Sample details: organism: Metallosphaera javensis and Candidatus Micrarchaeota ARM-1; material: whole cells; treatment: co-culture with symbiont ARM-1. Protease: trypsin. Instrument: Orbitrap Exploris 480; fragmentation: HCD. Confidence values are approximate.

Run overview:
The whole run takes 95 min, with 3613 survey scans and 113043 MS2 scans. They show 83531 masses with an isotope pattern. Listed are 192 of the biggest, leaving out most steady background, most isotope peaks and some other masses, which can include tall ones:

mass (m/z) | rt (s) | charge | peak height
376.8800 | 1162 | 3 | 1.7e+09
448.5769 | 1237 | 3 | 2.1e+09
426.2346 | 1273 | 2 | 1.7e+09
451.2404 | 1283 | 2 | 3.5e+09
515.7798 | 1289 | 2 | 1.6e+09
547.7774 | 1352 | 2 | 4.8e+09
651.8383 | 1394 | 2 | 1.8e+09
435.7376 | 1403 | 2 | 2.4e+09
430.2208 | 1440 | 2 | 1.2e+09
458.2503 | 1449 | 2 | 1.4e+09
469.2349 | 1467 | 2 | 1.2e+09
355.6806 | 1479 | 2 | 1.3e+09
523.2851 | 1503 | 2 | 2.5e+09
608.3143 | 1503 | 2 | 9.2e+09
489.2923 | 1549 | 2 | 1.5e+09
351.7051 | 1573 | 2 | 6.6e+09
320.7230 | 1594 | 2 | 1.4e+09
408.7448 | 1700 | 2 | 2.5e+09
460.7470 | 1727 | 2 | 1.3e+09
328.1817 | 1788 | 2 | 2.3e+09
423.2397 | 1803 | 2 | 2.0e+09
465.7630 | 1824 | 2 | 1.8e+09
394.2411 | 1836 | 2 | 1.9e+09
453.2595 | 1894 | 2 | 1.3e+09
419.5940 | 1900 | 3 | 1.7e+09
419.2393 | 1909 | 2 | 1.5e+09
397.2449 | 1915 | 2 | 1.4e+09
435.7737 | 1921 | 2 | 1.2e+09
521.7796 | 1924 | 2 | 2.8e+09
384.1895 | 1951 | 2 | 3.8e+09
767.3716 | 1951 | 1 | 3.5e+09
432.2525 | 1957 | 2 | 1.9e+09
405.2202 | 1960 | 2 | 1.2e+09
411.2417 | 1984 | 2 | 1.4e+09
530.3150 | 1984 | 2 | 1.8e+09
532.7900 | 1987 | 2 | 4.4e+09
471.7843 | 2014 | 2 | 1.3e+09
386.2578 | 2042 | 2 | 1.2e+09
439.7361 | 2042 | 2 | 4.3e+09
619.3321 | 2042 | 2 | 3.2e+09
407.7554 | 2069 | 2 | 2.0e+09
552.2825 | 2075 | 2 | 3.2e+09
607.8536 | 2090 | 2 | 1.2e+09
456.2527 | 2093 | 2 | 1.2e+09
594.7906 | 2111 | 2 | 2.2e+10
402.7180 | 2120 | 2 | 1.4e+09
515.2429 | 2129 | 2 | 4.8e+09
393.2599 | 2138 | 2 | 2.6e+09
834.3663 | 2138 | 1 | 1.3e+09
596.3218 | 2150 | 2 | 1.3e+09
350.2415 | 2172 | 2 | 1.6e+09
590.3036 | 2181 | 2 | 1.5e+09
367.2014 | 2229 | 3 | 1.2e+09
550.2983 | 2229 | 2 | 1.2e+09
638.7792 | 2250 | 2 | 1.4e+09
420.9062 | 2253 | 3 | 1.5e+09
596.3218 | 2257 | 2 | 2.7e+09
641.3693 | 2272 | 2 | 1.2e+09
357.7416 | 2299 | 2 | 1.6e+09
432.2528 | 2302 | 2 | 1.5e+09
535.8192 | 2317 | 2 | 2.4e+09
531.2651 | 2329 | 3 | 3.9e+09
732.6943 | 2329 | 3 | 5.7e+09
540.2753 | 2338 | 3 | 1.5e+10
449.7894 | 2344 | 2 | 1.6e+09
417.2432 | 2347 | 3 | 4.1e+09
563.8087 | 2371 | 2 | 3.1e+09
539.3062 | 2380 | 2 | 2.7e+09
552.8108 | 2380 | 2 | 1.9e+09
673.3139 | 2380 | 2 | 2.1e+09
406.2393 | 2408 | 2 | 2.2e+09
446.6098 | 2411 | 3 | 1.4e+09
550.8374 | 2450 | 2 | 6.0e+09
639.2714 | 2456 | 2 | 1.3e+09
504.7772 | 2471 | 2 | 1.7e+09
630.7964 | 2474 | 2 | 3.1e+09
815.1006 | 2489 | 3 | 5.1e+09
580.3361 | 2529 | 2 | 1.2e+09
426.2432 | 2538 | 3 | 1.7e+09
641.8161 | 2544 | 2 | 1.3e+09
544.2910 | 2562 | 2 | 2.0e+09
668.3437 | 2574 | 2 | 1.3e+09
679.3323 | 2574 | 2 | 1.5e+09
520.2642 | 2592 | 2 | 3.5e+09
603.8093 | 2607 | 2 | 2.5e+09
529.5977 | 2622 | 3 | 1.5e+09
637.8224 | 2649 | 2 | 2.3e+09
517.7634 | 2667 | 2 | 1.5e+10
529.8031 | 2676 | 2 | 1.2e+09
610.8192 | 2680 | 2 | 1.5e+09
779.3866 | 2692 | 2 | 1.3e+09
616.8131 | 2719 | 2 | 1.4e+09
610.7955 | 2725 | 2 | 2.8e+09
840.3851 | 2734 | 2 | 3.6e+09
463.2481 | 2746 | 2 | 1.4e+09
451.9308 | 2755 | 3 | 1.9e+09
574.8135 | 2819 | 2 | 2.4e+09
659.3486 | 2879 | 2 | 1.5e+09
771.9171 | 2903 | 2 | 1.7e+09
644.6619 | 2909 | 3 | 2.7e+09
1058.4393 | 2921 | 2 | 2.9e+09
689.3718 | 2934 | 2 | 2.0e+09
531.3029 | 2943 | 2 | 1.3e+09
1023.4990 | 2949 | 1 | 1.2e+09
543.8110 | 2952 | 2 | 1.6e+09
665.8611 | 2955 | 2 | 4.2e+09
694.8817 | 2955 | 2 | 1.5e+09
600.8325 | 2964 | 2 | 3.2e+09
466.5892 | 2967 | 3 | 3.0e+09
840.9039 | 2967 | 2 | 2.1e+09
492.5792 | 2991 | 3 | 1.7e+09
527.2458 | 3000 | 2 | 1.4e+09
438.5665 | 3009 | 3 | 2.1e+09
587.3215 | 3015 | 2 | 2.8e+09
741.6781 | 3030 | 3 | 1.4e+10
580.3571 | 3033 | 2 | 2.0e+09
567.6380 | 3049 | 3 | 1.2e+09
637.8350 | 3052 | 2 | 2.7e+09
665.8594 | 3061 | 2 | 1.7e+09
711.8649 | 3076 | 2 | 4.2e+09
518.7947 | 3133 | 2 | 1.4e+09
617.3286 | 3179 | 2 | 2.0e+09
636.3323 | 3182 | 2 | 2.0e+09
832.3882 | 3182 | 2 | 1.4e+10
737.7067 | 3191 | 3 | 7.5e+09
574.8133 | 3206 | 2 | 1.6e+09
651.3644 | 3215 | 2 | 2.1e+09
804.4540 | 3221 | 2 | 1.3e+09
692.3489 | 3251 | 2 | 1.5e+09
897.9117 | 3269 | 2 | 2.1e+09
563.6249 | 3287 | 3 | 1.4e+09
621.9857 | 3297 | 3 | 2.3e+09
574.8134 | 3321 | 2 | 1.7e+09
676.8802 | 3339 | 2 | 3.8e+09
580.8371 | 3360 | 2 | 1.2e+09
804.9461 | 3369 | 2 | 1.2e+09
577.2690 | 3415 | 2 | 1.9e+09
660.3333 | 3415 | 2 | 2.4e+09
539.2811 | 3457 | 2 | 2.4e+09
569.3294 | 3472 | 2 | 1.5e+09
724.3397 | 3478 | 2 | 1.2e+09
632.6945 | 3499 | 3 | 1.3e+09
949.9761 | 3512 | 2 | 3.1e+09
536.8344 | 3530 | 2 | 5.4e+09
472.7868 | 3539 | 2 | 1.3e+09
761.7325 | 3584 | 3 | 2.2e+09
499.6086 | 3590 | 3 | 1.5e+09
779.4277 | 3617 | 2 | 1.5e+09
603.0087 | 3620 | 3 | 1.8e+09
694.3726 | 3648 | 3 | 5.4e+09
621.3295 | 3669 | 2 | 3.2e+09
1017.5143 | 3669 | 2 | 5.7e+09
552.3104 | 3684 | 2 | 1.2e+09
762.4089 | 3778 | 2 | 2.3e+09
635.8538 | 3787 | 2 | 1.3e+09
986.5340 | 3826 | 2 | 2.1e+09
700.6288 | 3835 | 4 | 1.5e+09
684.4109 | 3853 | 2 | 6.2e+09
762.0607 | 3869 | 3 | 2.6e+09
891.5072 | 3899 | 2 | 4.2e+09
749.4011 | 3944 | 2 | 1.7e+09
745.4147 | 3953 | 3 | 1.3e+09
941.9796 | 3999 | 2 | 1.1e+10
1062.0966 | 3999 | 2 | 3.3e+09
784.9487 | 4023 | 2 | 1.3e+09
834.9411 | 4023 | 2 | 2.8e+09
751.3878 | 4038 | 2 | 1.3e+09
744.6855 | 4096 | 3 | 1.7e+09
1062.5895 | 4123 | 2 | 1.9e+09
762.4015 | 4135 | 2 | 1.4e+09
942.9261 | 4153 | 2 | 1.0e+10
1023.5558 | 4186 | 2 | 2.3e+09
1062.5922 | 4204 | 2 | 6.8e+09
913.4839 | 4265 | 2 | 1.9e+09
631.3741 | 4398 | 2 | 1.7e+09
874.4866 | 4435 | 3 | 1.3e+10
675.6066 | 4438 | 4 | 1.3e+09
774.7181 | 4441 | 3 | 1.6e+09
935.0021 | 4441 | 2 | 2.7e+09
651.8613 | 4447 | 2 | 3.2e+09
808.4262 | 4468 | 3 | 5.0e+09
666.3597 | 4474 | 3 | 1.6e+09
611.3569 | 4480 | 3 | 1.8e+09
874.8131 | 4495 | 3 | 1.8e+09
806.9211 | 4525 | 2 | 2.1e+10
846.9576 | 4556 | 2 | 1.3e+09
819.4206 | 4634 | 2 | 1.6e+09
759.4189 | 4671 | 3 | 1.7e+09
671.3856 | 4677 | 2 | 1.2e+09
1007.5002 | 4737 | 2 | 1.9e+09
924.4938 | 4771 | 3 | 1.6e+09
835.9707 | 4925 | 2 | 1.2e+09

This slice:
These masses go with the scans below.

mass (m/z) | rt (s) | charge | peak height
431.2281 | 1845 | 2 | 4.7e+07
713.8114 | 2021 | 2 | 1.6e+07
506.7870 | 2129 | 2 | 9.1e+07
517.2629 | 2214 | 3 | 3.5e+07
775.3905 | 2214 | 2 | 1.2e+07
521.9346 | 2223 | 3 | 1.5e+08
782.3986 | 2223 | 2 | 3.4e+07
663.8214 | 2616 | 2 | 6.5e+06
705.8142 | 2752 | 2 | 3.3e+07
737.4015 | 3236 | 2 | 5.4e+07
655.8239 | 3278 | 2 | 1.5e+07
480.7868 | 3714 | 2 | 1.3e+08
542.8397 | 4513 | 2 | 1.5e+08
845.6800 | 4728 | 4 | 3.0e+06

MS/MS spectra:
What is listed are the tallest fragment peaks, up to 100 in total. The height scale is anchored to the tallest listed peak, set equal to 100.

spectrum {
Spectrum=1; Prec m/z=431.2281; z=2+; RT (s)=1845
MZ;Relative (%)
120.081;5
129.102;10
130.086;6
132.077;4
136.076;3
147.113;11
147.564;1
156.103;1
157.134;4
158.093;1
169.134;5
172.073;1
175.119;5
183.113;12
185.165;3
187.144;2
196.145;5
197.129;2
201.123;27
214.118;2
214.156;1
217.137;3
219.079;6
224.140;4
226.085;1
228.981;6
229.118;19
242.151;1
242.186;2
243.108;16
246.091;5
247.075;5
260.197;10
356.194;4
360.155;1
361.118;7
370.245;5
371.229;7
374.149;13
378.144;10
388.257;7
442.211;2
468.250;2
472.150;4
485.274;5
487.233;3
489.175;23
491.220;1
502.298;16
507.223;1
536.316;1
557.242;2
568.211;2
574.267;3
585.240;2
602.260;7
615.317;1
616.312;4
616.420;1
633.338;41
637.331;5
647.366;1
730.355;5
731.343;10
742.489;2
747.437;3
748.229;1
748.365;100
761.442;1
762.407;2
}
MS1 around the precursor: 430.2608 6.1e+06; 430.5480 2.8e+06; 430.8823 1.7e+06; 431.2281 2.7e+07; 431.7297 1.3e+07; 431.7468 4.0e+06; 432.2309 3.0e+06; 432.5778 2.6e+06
Leading candidate: no confident match

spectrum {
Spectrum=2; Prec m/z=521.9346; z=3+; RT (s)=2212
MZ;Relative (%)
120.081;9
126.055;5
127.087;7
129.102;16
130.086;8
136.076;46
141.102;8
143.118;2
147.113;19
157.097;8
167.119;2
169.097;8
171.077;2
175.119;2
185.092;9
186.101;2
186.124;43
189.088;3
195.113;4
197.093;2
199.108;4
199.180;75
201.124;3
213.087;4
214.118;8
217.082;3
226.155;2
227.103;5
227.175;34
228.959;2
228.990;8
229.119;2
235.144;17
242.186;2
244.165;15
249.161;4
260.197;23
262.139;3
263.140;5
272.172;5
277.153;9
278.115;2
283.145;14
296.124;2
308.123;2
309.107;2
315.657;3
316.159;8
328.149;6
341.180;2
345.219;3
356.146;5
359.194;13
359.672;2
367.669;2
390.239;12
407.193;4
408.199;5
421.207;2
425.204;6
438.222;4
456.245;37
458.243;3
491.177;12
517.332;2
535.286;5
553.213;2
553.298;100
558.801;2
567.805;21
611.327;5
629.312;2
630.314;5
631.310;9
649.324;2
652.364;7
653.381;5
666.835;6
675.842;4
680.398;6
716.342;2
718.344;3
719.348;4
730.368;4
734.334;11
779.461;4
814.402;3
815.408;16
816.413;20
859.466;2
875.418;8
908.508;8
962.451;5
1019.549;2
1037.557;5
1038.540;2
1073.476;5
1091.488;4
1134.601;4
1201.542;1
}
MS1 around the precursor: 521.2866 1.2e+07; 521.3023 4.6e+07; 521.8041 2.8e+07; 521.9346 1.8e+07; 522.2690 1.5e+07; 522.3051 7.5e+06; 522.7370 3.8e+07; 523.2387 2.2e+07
Leading candidate: NVESPEEVYK(me)DIK
How sure: 55%
Alternatives: NVESPEEVYKD(me)IK (35%)
Too few site-determining ions to place the modification firmly.
Annotated peaks (top candidate): y1 = 147.113 | y2 = 260.197 | y4 = 517.332 | y5 = 680.398 | y6 = 779.461 | y6++ = 390.239 | y7 = 908.508 | y8 = 1037.557 | y9 = 1134.601 | y9++ = 567.805 | y10++ = 611.327 | y11++ = 675.842 | b2 = 214.118 | y1-H2O = 129.102 | y1-NH3 = 130.086 | y2-H2O = 242.186 | y8-H2O = 1019.549 | y9-H2O++ = 558.801 | y11-H2O++ = 666.835 | b2-NH3 = 197.093 | a2 = 186.124 | internal-PEE = 356.146 | internal-YK(me)D = 421.207 | immonium Y = 136.076

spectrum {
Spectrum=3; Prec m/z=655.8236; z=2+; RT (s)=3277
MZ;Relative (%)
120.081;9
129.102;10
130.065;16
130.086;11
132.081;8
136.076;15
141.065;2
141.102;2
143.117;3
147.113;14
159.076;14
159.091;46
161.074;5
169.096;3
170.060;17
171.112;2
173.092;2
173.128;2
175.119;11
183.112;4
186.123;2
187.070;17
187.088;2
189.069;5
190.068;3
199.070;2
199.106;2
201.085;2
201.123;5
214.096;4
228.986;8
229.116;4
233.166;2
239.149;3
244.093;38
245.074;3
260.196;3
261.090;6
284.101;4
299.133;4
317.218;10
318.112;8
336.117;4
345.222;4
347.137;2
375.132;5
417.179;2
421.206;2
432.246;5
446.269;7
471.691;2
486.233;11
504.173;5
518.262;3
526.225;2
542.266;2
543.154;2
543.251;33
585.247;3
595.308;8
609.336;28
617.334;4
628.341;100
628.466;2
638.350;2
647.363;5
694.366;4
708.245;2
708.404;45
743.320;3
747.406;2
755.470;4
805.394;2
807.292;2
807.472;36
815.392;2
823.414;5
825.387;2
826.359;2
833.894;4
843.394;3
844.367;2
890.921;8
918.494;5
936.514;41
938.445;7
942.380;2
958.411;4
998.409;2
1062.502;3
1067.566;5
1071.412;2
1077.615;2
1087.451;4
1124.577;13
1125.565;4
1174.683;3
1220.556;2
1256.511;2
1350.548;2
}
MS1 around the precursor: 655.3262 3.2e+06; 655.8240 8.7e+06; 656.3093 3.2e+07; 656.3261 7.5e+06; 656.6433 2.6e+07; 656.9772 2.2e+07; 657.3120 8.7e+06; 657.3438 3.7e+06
Leading candidate: DAGMEVVYTGLR
How sure: 99%
Alternatives: none found
Annotated peaks: y1 = 175.119 | y3 = 345.222 | y4 = 446.269 | y5 = 609.336 | y6 = 708.404 | y7 = 807.472 | y8 = 936.514 | y9 = 1067.566 | y10 = 1124.577 | b2 = 187.070 | b3 = 244.093 | b4 = 375.132 | b5 = 504.173 | y8-H2O = 918.494 | a2 = 159.076 | a4 = 347.137 | internal-GME = 318.112 | internal-GMEV = 417.179 | internal-VYTG = 421.206 | immonium Y = 136.076

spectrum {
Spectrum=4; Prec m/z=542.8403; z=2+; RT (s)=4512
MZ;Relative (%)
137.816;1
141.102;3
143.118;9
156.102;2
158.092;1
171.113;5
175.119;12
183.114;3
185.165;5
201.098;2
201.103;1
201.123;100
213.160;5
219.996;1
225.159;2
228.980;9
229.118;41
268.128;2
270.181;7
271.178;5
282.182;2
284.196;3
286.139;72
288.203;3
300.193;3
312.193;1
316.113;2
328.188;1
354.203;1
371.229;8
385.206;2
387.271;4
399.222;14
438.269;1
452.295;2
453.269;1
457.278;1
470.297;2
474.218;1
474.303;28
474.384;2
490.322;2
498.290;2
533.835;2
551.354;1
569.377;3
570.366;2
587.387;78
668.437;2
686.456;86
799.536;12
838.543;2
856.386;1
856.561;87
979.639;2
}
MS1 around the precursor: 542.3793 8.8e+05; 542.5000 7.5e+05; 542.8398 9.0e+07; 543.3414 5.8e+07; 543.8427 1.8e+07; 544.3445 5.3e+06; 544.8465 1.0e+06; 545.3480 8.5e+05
Leading candidate: DLGLVLSVIR
How sure: 99%
Alternatives: none found
Annotated peaks: y1 = 175.119 | y2 = 288.203 | y3 = 387.271 | y4 = 474.303 | y5 = 587.387 | y6 = 686.456 | y7 = 799.536 | y8 = 856.561 | b2 = 229.118 | b3 = 286.139 | b4 = 399.222 | b5 = 498.290 | y1-NH3 = 158.092 | y2-NH3 = 271.178 | y4-NH3 = 457.278 | y5-H2O = 569.377 | y5-NH3 = 570.366 | y8-H2O = 838.543 | b3-H2O = 268.128 | a2 = 201.123 | a4 = 371.229 | a5 = 470.297 | p-H2O++ = 533.835 | internal-LG-CO = 143.118 | internal-LG = 171.113 | internal-LV-CO = 185.165 | internal-LV = 213.160 | internal-GLV = 270.181 | internal-VLS-H2O = 282.182 | internal-LGL = 284.196 | internal-VLS = 300.193

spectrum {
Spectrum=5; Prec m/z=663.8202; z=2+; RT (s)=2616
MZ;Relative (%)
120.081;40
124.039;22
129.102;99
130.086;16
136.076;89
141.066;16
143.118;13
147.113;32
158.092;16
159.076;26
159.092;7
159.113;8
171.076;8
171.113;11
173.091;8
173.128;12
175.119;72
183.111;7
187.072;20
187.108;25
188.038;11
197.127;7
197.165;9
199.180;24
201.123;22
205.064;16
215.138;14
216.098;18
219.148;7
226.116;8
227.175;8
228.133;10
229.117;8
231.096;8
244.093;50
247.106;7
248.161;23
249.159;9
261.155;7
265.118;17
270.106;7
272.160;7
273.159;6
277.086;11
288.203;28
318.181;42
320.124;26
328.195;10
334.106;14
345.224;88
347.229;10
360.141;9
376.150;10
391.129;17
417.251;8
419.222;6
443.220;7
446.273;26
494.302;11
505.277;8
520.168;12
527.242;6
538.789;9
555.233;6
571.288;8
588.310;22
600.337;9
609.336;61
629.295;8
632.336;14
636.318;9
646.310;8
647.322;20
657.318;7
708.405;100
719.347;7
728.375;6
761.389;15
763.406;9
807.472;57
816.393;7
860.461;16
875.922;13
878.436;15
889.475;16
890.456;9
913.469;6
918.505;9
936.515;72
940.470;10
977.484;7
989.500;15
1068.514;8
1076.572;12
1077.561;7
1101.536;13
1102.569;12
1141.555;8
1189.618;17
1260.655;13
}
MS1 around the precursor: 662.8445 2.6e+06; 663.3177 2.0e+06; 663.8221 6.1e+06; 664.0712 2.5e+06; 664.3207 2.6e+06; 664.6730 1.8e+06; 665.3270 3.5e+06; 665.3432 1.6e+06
Relative to scan 3, the neutral mass is about 15.99 Da heavier. Shared peaks include scan 3's b3, y1, y3, y4, y5, y6, y7 and y8. Moved by the same mass: scan 3's b4 to 391.129, b5 to 520.168.
Leading candidate: DAGM(ox)EVVYTGLR
How sure: 99%
Alternatives: none found
Annotated peaks: y1 = 175.119 | y2 = 288.203 | y3 = 345.224 | y4 = 446.273 | y5 = 609.336 | y6 = 708.405 | y7 = 807.472 | y8 = 936.515 | b2 = 187.072 | b3 = 244.093 | b4 = 391.129 | b5 = 520.168 | y1-NH3 = 158.092 | y3-NH3 = 328.195 | y8-H2O = 918.505 | y10-CH4SO = 1076.572 | a2 = 159.076 | a3 = 216.098 | internal-GL-CO = 143.118 | internal-GL = 171.113 | internal-EV-CO = 201.123 | internal-GM(ox) = 205.064 | internal-EV = 229.117 | internal-YT-H2O = 247.106 | internal-YT = 265.118 | internal-TGL = 272.160 | internal-M(ox)E = 277.086 | internal-GM(ox)E = 334.106 | immonium Y = 136.076

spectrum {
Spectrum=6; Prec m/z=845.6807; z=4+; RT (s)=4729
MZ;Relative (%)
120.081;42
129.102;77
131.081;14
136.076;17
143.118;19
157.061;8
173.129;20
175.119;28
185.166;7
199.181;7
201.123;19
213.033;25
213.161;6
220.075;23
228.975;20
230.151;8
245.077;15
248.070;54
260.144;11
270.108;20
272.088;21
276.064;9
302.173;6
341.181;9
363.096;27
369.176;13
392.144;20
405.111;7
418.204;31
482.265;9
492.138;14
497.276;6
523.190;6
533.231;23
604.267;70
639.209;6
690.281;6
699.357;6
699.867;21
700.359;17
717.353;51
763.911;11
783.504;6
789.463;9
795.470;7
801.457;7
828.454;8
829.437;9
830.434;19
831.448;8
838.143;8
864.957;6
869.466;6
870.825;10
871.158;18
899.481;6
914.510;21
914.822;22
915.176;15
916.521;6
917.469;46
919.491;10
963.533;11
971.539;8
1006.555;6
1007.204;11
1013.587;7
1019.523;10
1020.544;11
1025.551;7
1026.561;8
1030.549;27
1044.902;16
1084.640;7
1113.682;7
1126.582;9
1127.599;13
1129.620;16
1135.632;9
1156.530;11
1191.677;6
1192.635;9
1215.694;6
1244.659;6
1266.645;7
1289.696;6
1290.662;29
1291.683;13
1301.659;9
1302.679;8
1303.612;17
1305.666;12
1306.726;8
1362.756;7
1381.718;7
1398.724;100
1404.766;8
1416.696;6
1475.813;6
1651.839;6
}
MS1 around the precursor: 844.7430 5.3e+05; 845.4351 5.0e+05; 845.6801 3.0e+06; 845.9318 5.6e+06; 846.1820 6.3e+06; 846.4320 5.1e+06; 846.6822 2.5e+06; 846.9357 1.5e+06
Leading candidate: none found

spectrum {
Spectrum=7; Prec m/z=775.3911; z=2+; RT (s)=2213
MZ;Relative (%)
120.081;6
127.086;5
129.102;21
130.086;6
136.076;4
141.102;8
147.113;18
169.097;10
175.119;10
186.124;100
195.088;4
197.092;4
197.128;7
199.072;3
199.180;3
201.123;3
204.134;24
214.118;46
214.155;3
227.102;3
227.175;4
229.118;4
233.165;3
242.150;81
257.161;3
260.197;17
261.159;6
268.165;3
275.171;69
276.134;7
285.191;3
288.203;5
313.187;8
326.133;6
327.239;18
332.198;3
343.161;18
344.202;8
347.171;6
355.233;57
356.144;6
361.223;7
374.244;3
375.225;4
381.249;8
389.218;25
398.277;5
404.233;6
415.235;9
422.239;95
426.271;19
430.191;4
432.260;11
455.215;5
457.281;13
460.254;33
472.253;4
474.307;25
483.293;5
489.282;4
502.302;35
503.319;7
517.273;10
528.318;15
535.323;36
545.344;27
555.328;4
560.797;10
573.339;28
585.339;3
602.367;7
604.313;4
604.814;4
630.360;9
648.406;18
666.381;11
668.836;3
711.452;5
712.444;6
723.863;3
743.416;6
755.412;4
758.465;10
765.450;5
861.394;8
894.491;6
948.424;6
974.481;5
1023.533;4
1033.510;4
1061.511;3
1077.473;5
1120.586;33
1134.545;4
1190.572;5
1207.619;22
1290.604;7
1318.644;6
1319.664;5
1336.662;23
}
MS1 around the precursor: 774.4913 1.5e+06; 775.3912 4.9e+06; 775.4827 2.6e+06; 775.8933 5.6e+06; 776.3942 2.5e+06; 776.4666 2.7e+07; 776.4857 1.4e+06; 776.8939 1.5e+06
Leading candidate: NVESPEEVYKDIK
How sure: 99%
Alternatives: none found
Annotated peaks: y1 = 147.113 | y2 = 260.197 | y3 = 375.225 | y4 = 503.319 | y5 = 666.381 | y6 = 765.450 | y7 = 894.491 | y8 = 1023.533 | y9 = 1120.586 | y9++ = 560.797 | y10 = 1207.619 | y10++ = 604.313 | y11 = 1336.662 | y11++ = 668.836 | b2 = 214.118 | b3 = 343.161 | b4 = 430.191 | y1-H2O = 129.102 | y1-NH3 = 130.086 | y11-H2O = 1318.644 | b2-NH3 = 197.092 | b3-NH3 = 326.133 | a2 = 186.124 | internal-PEE = 356.144 | internal-PEEV = 455.215 | immonium Y = 136.076 | y10++ isotope = 604.814

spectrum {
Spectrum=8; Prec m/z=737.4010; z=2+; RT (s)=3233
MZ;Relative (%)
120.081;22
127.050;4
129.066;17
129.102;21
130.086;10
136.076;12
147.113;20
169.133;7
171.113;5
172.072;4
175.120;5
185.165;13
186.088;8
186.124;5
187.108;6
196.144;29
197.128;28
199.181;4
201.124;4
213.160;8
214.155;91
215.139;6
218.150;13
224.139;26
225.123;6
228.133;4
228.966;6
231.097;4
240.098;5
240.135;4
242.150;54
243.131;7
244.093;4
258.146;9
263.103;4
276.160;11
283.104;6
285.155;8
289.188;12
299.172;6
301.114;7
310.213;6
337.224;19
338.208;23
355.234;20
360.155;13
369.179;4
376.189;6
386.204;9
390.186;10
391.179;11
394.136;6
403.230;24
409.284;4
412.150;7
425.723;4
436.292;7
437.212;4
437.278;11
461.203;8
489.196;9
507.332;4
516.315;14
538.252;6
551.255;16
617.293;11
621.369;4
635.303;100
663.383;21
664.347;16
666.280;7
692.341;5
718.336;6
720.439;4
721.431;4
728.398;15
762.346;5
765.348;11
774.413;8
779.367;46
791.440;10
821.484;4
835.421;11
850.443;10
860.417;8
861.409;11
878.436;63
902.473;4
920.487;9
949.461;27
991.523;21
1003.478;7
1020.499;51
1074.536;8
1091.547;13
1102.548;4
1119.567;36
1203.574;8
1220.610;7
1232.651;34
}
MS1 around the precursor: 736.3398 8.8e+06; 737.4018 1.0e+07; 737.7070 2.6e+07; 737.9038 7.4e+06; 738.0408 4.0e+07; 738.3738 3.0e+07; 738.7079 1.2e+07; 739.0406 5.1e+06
Leading candidate: QIIVANVTPFDEK
How sure: 99%
Alternatives: none found
Annotated peaks: y1 = 147.113 | y3 = 391.179 | y4 = 538.252 | y5 = 635.303 | y7 = 835.421 | y8 = 949.461 | y9 = 1020.499 | y10 = 1119.567 | y11 = 1232.651 | b2 = 242.150 | b3 = 355.234 | y1-H2O = 129.102 | y1-NH3 = 130.086 | y2-H2O = 258.146 | y5-H2O = 617.293 | y6-H2O = 718.336 | y9-NH3 = 1003.478 | y10-NH3 = 1102.548 | b2-H2O = 224.139 | b2-NH3 = 225.123 | b3-H2O = 337.224 | b3-NH3 = 338.208 | b4-H2O = 436.292 | b4-NH3 = 437.278 | b5-H2O = 507.332 | b6-H2O = 621.369 | b7-H2O = 720.439 | b7-NH3 = 721.431 | b8-H2O = 821.484 | a2 = 214.155 | p-H2O++ = 728.398 | internal-IV-CO = 185.165 | internal-AN = 186.088 | internal-VT = 201.124 | internal-IV = 213.160 | internal-FD = 263.103 | internal-VAN = 285.155 | internal-PFD = 360.155 | internal-ANVT = 386.204 | internal-TPFD = 461.203 | internal-PFDE = 489.196 | immonium F = 120.081
Probable co-eluting peptide: LGEHNIDVLEGNEQFINAAK [z=3] - b2 = 171.113 | y2 = 218.150 | y3 = 289.188 | y4 = 403.230 | b4 = 437.212 | y5 = 516.315 | b5 = 551.255 | y6 = 663.383 | b7 = 779.367 | y7 = 791.440 | b8 = 878.436 | y8 = 920.487 | b9 = 991.523 | y10 = 1091.547

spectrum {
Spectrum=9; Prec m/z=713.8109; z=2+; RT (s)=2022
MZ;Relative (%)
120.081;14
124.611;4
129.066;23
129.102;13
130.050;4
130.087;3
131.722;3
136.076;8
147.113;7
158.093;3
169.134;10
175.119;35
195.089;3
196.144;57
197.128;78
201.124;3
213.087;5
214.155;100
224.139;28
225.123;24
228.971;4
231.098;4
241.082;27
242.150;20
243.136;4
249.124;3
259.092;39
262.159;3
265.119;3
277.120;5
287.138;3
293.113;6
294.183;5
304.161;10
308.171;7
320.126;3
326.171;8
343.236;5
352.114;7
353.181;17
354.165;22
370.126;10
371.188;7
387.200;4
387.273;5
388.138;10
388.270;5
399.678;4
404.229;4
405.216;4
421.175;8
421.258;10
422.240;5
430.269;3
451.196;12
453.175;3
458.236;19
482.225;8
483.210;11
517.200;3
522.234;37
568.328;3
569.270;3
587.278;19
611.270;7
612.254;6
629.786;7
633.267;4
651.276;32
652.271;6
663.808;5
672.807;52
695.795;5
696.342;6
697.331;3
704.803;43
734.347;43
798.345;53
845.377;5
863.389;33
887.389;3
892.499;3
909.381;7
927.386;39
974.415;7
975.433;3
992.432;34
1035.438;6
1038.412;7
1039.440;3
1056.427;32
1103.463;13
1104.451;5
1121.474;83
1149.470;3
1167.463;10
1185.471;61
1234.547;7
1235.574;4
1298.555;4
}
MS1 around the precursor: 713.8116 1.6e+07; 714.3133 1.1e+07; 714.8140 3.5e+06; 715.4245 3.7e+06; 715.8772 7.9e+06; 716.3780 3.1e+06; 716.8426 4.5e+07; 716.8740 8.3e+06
Leading candidate: QIEEEFEAM(ox)ER
How sure: 99%
Alternatives: none found
Annotated peaks: y1 = 175.119 | y2 = 304.161 | y3 = 451.196 | y4 = 522.234 | y5 = 651.276 | y6 = 798.345 | y6++ = 399.678 | y7 = 927.386 | y8 = 1056.427 | y9 = 1185.471 | y10 = 1298.555 | b2 = 242.150 | y1-NH3 = 158.093 | y2-NH3 = 287.138 | y3-CH4SO = 387.200 | y4-CH4SO = 458.236 | y5-CH4SO = 587.278 | y5-H2O = 633.267 | y6-CH4SO = 734.347 | y7-CH4SO = 863.389 | y7-H2O = 909.381 | y8-CH4SO = 992.432 | y8-H2O = 1038.412 | y9-CH4SO = 1121.474 | y9-H2O = 1167.463 | b2-H2O = 224.139 | b2-NH3 = 225.123 | b3-H2O = 353.181 | b3-NH3 = 354.165 | b4-H2O = 482.225 | b4-NH3 = 483.210 | b5-H2O = 611.270 | b5-NH3 = 612.254 | a2 = 214.155 | p-H2O++ = 704.803 | internal-EE-CO = 231.098 | internal-EE-H2O = 241.082 | internal-IE = 243.136 | internal-EF-CO = 249.124 | internal-EE = 259.092 | internal-EF = 277.120 | internal-EEE-H2O = 370.126 | internal-EEE = 388.138 | immonium F = 120.081

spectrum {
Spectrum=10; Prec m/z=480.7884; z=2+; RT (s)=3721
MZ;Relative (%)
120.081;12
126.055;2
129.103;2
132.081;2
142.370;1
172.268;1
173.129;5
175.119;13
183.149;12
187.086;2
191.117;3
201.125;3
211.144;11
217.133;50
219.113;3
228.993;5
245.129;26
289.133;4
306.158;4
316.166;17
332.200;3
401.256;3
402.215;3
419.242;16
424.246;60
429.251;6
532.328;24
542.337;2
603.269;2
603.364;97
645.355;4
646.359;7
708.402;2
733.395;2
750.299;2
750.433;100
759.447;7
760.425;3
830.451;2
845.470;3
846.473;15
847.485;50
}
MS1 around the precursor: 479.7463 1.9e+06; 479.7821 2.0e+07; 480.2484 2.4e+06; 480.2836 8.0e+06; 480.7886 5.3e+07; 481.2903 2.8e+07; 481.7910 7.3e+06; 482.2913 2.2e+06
Leading candidate: IPFAILMR
How sure: 99%
Alternatives: none found
Annotated peaks: y1 = 175.119 | y2 = 306.158 | y3 = 419.242 | y4 = 532.328 | y5 = 603.364 | y6 = 750.433 | y7 = 847.485 | y7++ = 424.246 | b2 = 211.144 | b4 = 429.251 | b5 = 542.337 | y2-NH3 = 289.133 | y3-NH3 = 402.215 | y7-NH3 = 830.451 | a2 = 183.149 | a4 = 401.256 | internal-FA-CO = 191.117 | internal-PF-CO = 217.133 | internal-FA = 219.113 | internal-PF = 245.129 | internal-PFA = 316.166 | immonium F = 120.081

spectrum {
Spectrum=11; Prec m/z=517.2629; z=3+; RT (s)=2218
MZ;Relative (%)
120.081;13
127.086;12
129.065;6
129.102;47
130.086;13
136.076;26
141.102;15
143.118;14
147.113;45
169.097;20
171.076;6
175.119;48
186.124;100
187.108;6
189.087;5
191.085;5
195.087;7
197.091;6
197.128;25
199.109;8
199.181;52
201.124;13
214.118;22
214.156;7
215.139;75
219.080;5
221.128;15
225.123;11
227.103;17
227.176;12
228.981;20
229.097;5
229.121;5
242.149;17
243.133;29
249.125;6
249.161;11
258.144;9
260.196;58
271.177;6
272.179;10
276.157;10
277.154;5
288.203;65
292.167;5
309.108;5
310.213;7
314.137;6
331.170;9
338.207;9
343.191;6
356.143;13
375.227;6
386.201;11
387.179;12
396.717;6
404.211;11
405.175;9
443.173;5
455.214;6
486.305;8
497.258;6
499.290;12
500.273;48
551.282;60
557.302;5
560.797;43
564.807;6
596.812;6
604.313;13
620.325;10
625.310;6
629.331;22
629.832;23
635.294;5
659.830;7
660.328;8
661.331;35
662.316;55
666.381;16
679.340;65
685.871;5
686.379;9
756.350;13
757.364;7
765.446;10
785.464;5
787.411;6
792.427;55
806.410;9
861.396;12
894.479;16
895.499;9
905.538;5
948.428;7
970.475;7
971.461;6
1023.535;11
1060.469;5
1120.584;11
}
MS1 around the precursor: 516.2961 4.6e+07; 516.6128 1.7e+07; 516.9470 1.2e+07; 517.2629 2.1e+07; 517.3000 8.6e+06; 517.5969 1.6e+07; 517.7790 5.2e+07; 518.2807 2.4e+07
Same neutral mass as scan 7, at another charge and at about the same time. The peaks in common include that scan's y3, y5, y6, y7, y8, y9, y9++ and y10++.
Leading candidate: NVESPEEVYKDIK
How sure: 99%
Alternatives: none found
Annotated peaks: y1 = 147.113 | y2 = 260.196 | y3 = 375.227 | y5 = 666.381 | y6 = 765.446 | y7 = 894.479 | y8 = 1023.535 | y9 = 1120.584 | y9++ = 560.797 | y10++ = 604.313 | b2 = 214.118 | y1-H2O = 129.102 | y1-NH3 = 130.086 | y11-H2O++ = 659.830 | y11-NH3++ = 660.328 | b2-NH3 = 197.091 | a2 = 186.124 | internal-ESP = 314.137 | internal-PEE = 356.143 | internal-PEEV = 455.214 | immonium Y = 136.076

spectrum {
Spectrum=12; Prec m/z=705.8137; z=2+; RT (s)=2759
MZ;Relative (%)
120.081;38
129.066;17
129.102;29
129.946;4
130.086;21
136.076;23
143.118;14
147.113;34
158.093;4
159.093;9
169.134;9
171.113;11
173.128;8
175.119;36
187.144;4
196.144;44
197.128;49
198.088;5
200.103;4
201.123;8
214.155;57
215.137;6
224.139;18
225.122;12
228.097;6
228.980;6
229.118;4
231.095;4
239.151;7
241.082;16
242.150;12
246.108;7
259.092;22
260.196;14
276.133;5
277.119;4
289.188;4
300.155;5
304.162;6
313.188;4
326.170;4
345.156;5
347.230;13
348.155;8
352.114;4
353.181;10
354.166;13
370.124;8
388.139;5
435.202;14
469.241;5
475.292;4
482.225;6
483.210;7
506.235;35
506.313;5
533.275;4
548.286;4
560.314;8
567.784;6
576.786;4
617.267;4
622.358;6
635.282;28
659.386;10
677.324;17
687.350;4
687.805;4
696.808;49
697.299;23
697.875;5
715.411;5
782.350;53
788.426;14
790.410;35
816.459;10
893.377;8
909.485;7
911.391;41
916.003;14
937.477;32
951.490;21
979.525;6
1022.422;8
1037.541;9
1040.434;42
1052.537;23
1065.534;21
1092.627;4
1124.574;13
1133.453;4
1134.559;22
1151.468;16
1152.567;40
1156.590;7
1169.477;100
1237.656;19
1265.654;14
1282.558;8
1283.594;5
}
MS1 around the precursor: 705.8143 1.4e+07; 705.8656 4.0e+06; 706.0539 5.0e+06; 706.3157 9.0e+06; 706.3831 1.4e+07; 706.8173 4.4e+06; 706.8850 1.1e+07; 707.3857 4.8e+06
Relative to scan 9, the neutral mass is about 15.99 Da lighter. Shared peaks include scan 9's b2, y1 and y2. Moved by the same mass: scan 9's y3 to 435.202, y4 to 506.235, y5 to 635.282, y6 to 782.350, y7 to 911.391.
Leading candidate: QIEEEFEAMER
How sure: 99%
Alternatives: none found
Annotated peaks: y1 = 175.119 | y2 = 304.162 | y3 = 435.202 | y4 = 506.235 | y5 = 635.282 | y6 = 782.350 | y7 = 911.391 | y8 = 1040.434 | y9 = 1169.477 | y10 = 1282.558 | b2 = 242.150 | y1-NH3 = 158.093 | y5-H2O = 617.267 | y7-H2O = 893.377 | y8-H2O = 1022.422 | y9-H2O = 1151.468 | b2-H2O = 224.139 | b2-NH3 = 225.122 | b3-H2O = 353.181 | b3-NH3 = 354.166 | b4-H2O = 482.225 | b4-NH3 = 483.210 | a2 = 214.155 | p-H2O++ = 696.808 | p-NH3++ = 697.299 | internal-EE-H2O = 241.082 | internal-EE = 259.092 | internal-EF = 277.119 | internal-FEA = 348.155 | immonium F = 120.081

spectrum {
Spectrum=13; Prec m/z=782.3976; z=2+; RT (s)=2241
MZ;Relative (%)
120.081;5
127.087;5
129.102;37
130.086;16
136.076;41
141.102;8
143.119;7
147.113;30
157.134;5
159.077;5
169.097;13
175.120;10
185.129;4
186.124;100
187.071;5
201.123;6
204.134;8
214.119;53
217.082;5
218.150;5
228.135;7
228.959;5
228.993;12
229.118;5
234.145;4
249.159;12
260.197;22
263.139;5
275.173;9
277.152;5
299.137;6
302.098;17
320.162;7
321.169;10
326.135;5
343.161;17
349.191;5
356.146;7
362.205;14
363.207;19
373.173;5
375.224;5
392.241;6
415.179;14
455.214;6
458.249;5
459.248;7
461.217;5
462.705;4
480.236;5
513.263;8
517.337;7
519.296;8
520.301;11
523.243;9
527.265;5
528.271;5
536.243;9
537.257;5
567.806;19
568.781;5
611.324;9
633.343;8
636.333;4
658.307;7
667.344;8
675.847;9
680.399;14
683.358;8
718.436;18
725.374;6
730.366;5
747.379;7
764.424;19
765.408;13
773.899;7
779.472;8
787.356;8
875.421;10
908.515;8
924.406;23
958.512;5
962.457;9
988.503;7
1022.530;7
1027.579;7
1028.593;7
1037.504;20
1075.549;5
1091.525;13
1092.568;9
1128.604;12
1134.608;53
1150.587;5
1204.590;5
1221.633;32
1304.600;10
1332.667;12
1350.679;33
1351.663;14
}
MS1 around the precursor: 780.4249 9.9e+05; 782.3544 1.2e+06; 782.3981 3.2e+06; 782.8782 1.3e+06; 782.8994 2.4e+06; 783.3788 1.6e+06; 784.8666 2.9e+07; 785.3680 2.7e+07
Relative to scan 7, the neutral mass is about 14.01 Da heavier. The peaks in common include that scan's b2, b3, y1, y2 and y3. Moved by the same mass: scan 7's y4 to 517.337, y5 to 680.399, y6 to 779.472, y7 to 908.515, y9 to 1134.608.
Leading candidate: NVESPEEVYK(me)DIK
How sure: 85%
Alternatives: none found
Annotated peaks: y1 = 147.113 | y2 = 260.197 | y3 = 375.224 | y4 = 517.337 | y5 = 680.399 | y6 = 779.472 | y7 = 908.515 | y9 = 1134.608 | y9++ = 567.806 | y10 = 1221.633 | y10++ = 611.324 | y11 = 1350.679 | y11++ = 675.847 | y12++ = 725.374 | b2 = 214.119 | b3 = 343.161 | b11 = 1304.600 | y1-H2O = 129.102 | y1-NH3 = 130.086 | y11-H2O = 1332.667 | b3-NH3 = 326.135 | a2 = 186.124 | internal-VE-CO = 201.123 | internal-ES = 217.082 | internal-VE = 229.118 | internal-VY = 263.139 | internal-PEE = 356.146 | internal-PEEV = 455.214 | immonium Y = 136.076

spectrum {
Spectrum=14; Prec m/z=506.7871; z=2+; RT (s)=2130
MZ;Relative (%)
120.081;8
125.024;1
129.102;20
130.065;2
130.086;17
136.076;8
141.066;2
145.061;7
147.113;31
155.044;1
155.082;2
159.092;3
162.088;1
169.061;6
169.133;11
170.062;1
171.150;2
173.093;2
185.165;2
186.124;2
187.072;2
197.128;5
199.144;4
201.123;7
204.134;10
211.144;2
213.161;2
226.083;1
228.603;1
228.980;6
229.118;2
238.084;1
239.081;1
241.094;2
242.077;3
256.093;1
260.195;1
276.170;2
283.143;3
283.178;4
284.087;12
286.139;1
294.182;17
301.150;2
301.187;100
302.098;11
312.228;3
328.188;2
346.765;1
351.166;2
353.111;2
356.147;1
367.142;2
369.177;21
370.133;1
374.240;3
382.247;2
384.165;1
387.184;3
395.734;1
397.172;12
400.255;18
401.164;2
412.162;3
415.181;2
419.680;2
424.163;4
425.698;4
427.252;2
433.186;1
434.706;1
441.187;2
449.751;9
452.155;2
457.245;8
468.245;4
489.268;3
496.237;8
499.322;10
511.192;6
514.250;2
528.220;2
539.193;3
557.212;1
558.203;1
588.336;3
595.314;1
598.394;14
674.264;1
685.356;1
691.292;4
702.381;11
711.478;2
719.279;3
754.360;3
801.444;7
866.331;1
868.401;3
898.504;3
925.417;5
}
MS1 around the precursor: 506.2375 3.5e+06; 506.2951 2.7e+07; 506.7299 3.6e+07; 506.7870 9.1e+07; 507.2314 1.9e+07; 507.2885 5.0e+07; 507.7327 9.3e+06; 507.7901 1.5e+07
Leading candidate: EGDIVVVPGK
How sure: 99%
Alternatives: none found
Annotated peaks: y1 = 147.113 | y2 = 204.134 | y3 = 301.187 | y4 = 400.255 | y5 = 499.322 | y6 = 598.394 | y7 = 711.478 | b2 = 187.072 | b3 = 302.098 | b4 = 415.181 | b5 = 514.250 | y1-H2O = 129.102 | y1-NH3 = 130.086 | y2-H2O = 186.124 | y3-H2O = 283.178 | y4-H2O = 382.247 | b2-H2O = 169.061 | b3-H2O = 284.087 | b4-H2O = 397.172 | b5-H2O = 496.237 | b6-H2O = 595.314 | a4 = 387.184 | internal-PG = 155.082 | internal-VP-CO = 169.133 | internal-VV-CO = 171.150 | internal-IV-CO = 185.165 | internal-VP = 197.128 | internal-VV = 199.144 | internal-DI-CO = 201.123 | internal-IV = 213.161 | internal-DI = 229.118 | internal-GDI = 286.139 | internal-IVV = 312.228 | internal-DIV = 328.188 | internal-DIVV = 427.252 | b2-H2O isotope = 170.062
Probable co-eluting peptide: IPVNVDGGLK [z=2] - b2 = 211.144 | y2 = 260.195 | y4 = 374.240 | y5 = 489.268 | y6 = 588.336 | y7 = 702.381 | y8 = 801.444 | y9 = 898.504

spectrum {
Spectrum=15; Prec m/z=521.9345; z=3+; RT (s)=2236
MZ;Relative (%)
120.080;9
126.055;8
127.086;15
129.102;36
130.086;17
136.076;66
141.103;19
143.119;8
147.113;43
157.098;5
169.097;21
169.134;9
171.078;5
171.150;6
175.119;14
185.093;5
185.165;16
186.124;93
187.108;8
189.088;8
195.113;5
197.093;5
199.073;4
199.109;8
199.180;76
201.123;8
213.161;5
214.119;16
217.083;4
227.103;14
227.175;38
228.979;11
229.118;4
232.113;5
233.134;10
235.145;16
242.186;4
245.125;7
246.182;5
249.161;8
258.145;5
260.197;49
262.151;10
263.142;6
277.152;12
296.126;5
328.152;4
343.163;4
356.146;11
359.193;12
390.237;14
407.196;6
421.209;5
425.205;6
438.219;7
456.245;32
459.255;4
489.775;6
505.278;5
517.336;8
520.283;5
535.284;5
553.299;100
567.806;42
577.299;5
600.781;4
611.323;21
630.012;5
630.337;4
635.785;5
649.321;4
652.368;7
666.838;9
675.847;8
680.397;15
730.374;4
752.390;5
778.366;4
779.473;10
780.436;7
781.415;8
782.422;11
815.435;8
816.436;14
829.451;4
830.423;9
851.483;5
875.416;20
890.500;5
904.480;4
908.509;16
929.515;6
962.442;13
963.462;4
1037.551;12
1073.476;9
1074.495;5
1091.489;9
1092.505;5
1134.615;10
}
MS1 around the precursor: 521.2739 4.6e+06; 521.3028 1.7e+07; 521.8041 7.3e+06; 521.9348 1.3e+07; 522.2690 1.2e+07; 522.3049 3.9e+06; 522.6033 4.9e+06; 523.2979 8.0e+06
The same neutral mass as scan 13, at another charge and at about the same time. Recurring here: scan 13's y4, y5, y6, y7, y9, y9++, y10++ and y11++.
Leading candidate: NVESPEEVYK(me)DIK
How sure: 55%
Alternatives: NVESPEEVYKD(me)IK (35%)
Too few site-determining ions to place the modification firmly.
Annotated peaks (top candidate): y1 = 147.113 | y2 = 260.197 | y4 = 517.336 | y5 = 680.397 | y6 = 779.473 | y6++ = 390.237 | y7 = 908.509 | y8 = 1037.551 | y9 = 1134.615 | y9++ = 567.806 | y10++ = 611.323 | y11++ = 675.847 | b2 = 214.119 | b3 = 343.163 | y1-H2O = 129.102 | y1-NH3 = 130.086 | y2-H2O = 242.186 | y7-H2O = 890.500 | y11-H2O++ = 666.838 | b2-NH3 = 197.093 | a2 = 186.124 | internal-PEE = 356.146 | internal-YK(me)D = 421.209 | immonium Y = 136.076

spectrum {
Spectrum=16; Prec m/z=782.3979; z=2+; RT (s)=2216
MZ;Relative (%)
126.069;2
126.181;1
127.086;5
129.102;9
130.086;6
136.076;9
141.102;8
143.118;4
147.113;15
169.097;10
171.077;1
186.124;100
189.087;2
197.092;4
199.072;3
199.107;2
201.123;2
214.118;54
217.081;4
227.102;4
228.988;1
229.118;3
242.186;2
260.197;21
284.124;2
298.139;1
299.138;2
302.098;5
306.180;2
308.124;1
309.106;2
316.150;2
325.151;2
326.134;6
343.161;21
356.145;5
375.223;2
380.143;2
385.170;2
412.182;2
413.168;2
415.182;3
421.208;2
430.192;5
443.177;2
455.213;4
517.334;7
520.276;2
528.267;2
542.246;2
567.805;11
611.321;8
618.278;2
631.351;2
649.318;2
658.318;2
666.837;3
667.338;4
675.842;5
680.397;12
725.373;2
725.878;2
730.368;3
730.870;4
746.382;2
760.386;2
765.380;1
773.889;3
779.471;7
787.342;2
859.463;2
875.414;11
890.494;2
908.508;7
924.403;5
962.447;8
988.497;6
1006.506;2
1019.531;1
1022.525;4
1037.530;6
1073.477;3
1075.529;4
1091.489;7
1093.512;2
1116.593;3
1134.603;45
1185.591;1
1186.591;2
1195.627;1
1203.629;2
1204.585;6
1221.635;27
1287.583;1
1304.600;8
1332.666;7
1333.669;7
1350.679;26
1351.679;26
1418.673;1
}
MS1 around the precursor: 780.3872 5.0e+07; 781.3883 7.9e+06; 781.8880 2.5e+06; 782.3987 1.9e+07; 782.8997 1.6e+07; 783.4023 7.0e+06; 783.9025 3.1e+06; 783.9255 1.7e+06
Same precursor as scan 13 and at about the same time. The peaks in common include scan 13's y7, y9, y9++, y10, y10++, y11, y11++ and y12++.
Leading candidate: NVESPEEVYK(me)DIK
How sure: 85%
Alternatives: none found
Annotated peaks: y1 = 147.113 | y2 = 260.197 | y3 = 375.223 | y4 = 517.334 | y5 = 680.397 | y6 = 779.471 | y7 = 908.508 | y9 = 1134.603 | y9++ = 567.805 | y10 = 1221.635 | y10++ = 611.321 | y11 = 1350.679 | y11++ = 675.842 | y12++ = 725.373 | b2 = 214.118 | b3 = 343.161 | b4 = 430.192 | b11 = 1304.600 | y1-H2O = 129.102 | y1-NH3 = 130.086 | y2-H2O = 242.186 | y7-H2O = 890.494 | y8-H2O = 1019.531 | y9-H2O = 1116.593 | y10-H2O = 1203.629 | y11-H2O = 1332.666 | y11-H2O++ = 666.837 | b2-NH3 = 197.092 | b3-H2O = 325.151 | b3-NH3 = 326.134 | b4-H2O = 412.182 | b4-NH3 = 413.168 | b11-NH3 = 1287.583 | a2 = 186.124 | p-NH3++ = 773.889 | internal-ES-CO = 189.087 | internal-ES-H2O = 199.072 | internal-PE-CO = 199.107 | internal-VE-CO = 201.123 | internal-ES = 217.081 | internal-PE = 227.102 | internal-VE = 229.118 | internal-VES-H2O = 298.139 | internal-YK(me) = 306.180 | internal-VES = 316.150 | internal-PEE = 356.145 | internal-YK(me)D = 421.208 | internal-ESPE = 443.177 | internal-PEEV = 455.213 | internal-VYK(me)D = 520.276 | internal-PEEVY = 618.278 | internal-PEEVYK(me) = 760.386 | immonium Y = 136.076 | y11-H2O++ isotope = 667.338 | y12++ isotope = 725.878 | y11-H2O isotope = 1333.669 | y11 isotope = 1351.679

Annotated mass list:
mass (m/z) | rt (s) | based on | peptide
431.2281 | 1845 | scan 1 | no label
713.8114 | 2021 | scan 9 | QIEEEFEAM(ox)ER
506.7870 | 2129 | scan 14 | EGDIVVVPGK
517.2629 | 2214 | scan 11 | NVESPEEVYKDIK
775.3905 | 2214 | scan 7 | NVESPEEVYKDIK
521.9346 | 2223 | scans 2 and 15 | NVESPEEVYK(me)DIK (site uncertain)
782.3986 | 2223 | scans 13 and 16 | NVESPEEVYK(me)DIK
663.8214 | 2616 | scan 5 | DAGM(ox)EVVYTGLR
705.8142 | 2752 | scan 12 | QIEEEFEAMER
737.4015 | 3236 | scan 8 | QIIVANVTPFDEK
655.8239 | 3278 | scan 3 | DAGMEVVYTGLR
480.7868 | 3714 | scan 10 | IPFAILMR
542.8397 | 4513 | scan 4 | DLGLVLSVIR
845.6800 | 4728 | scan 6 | no label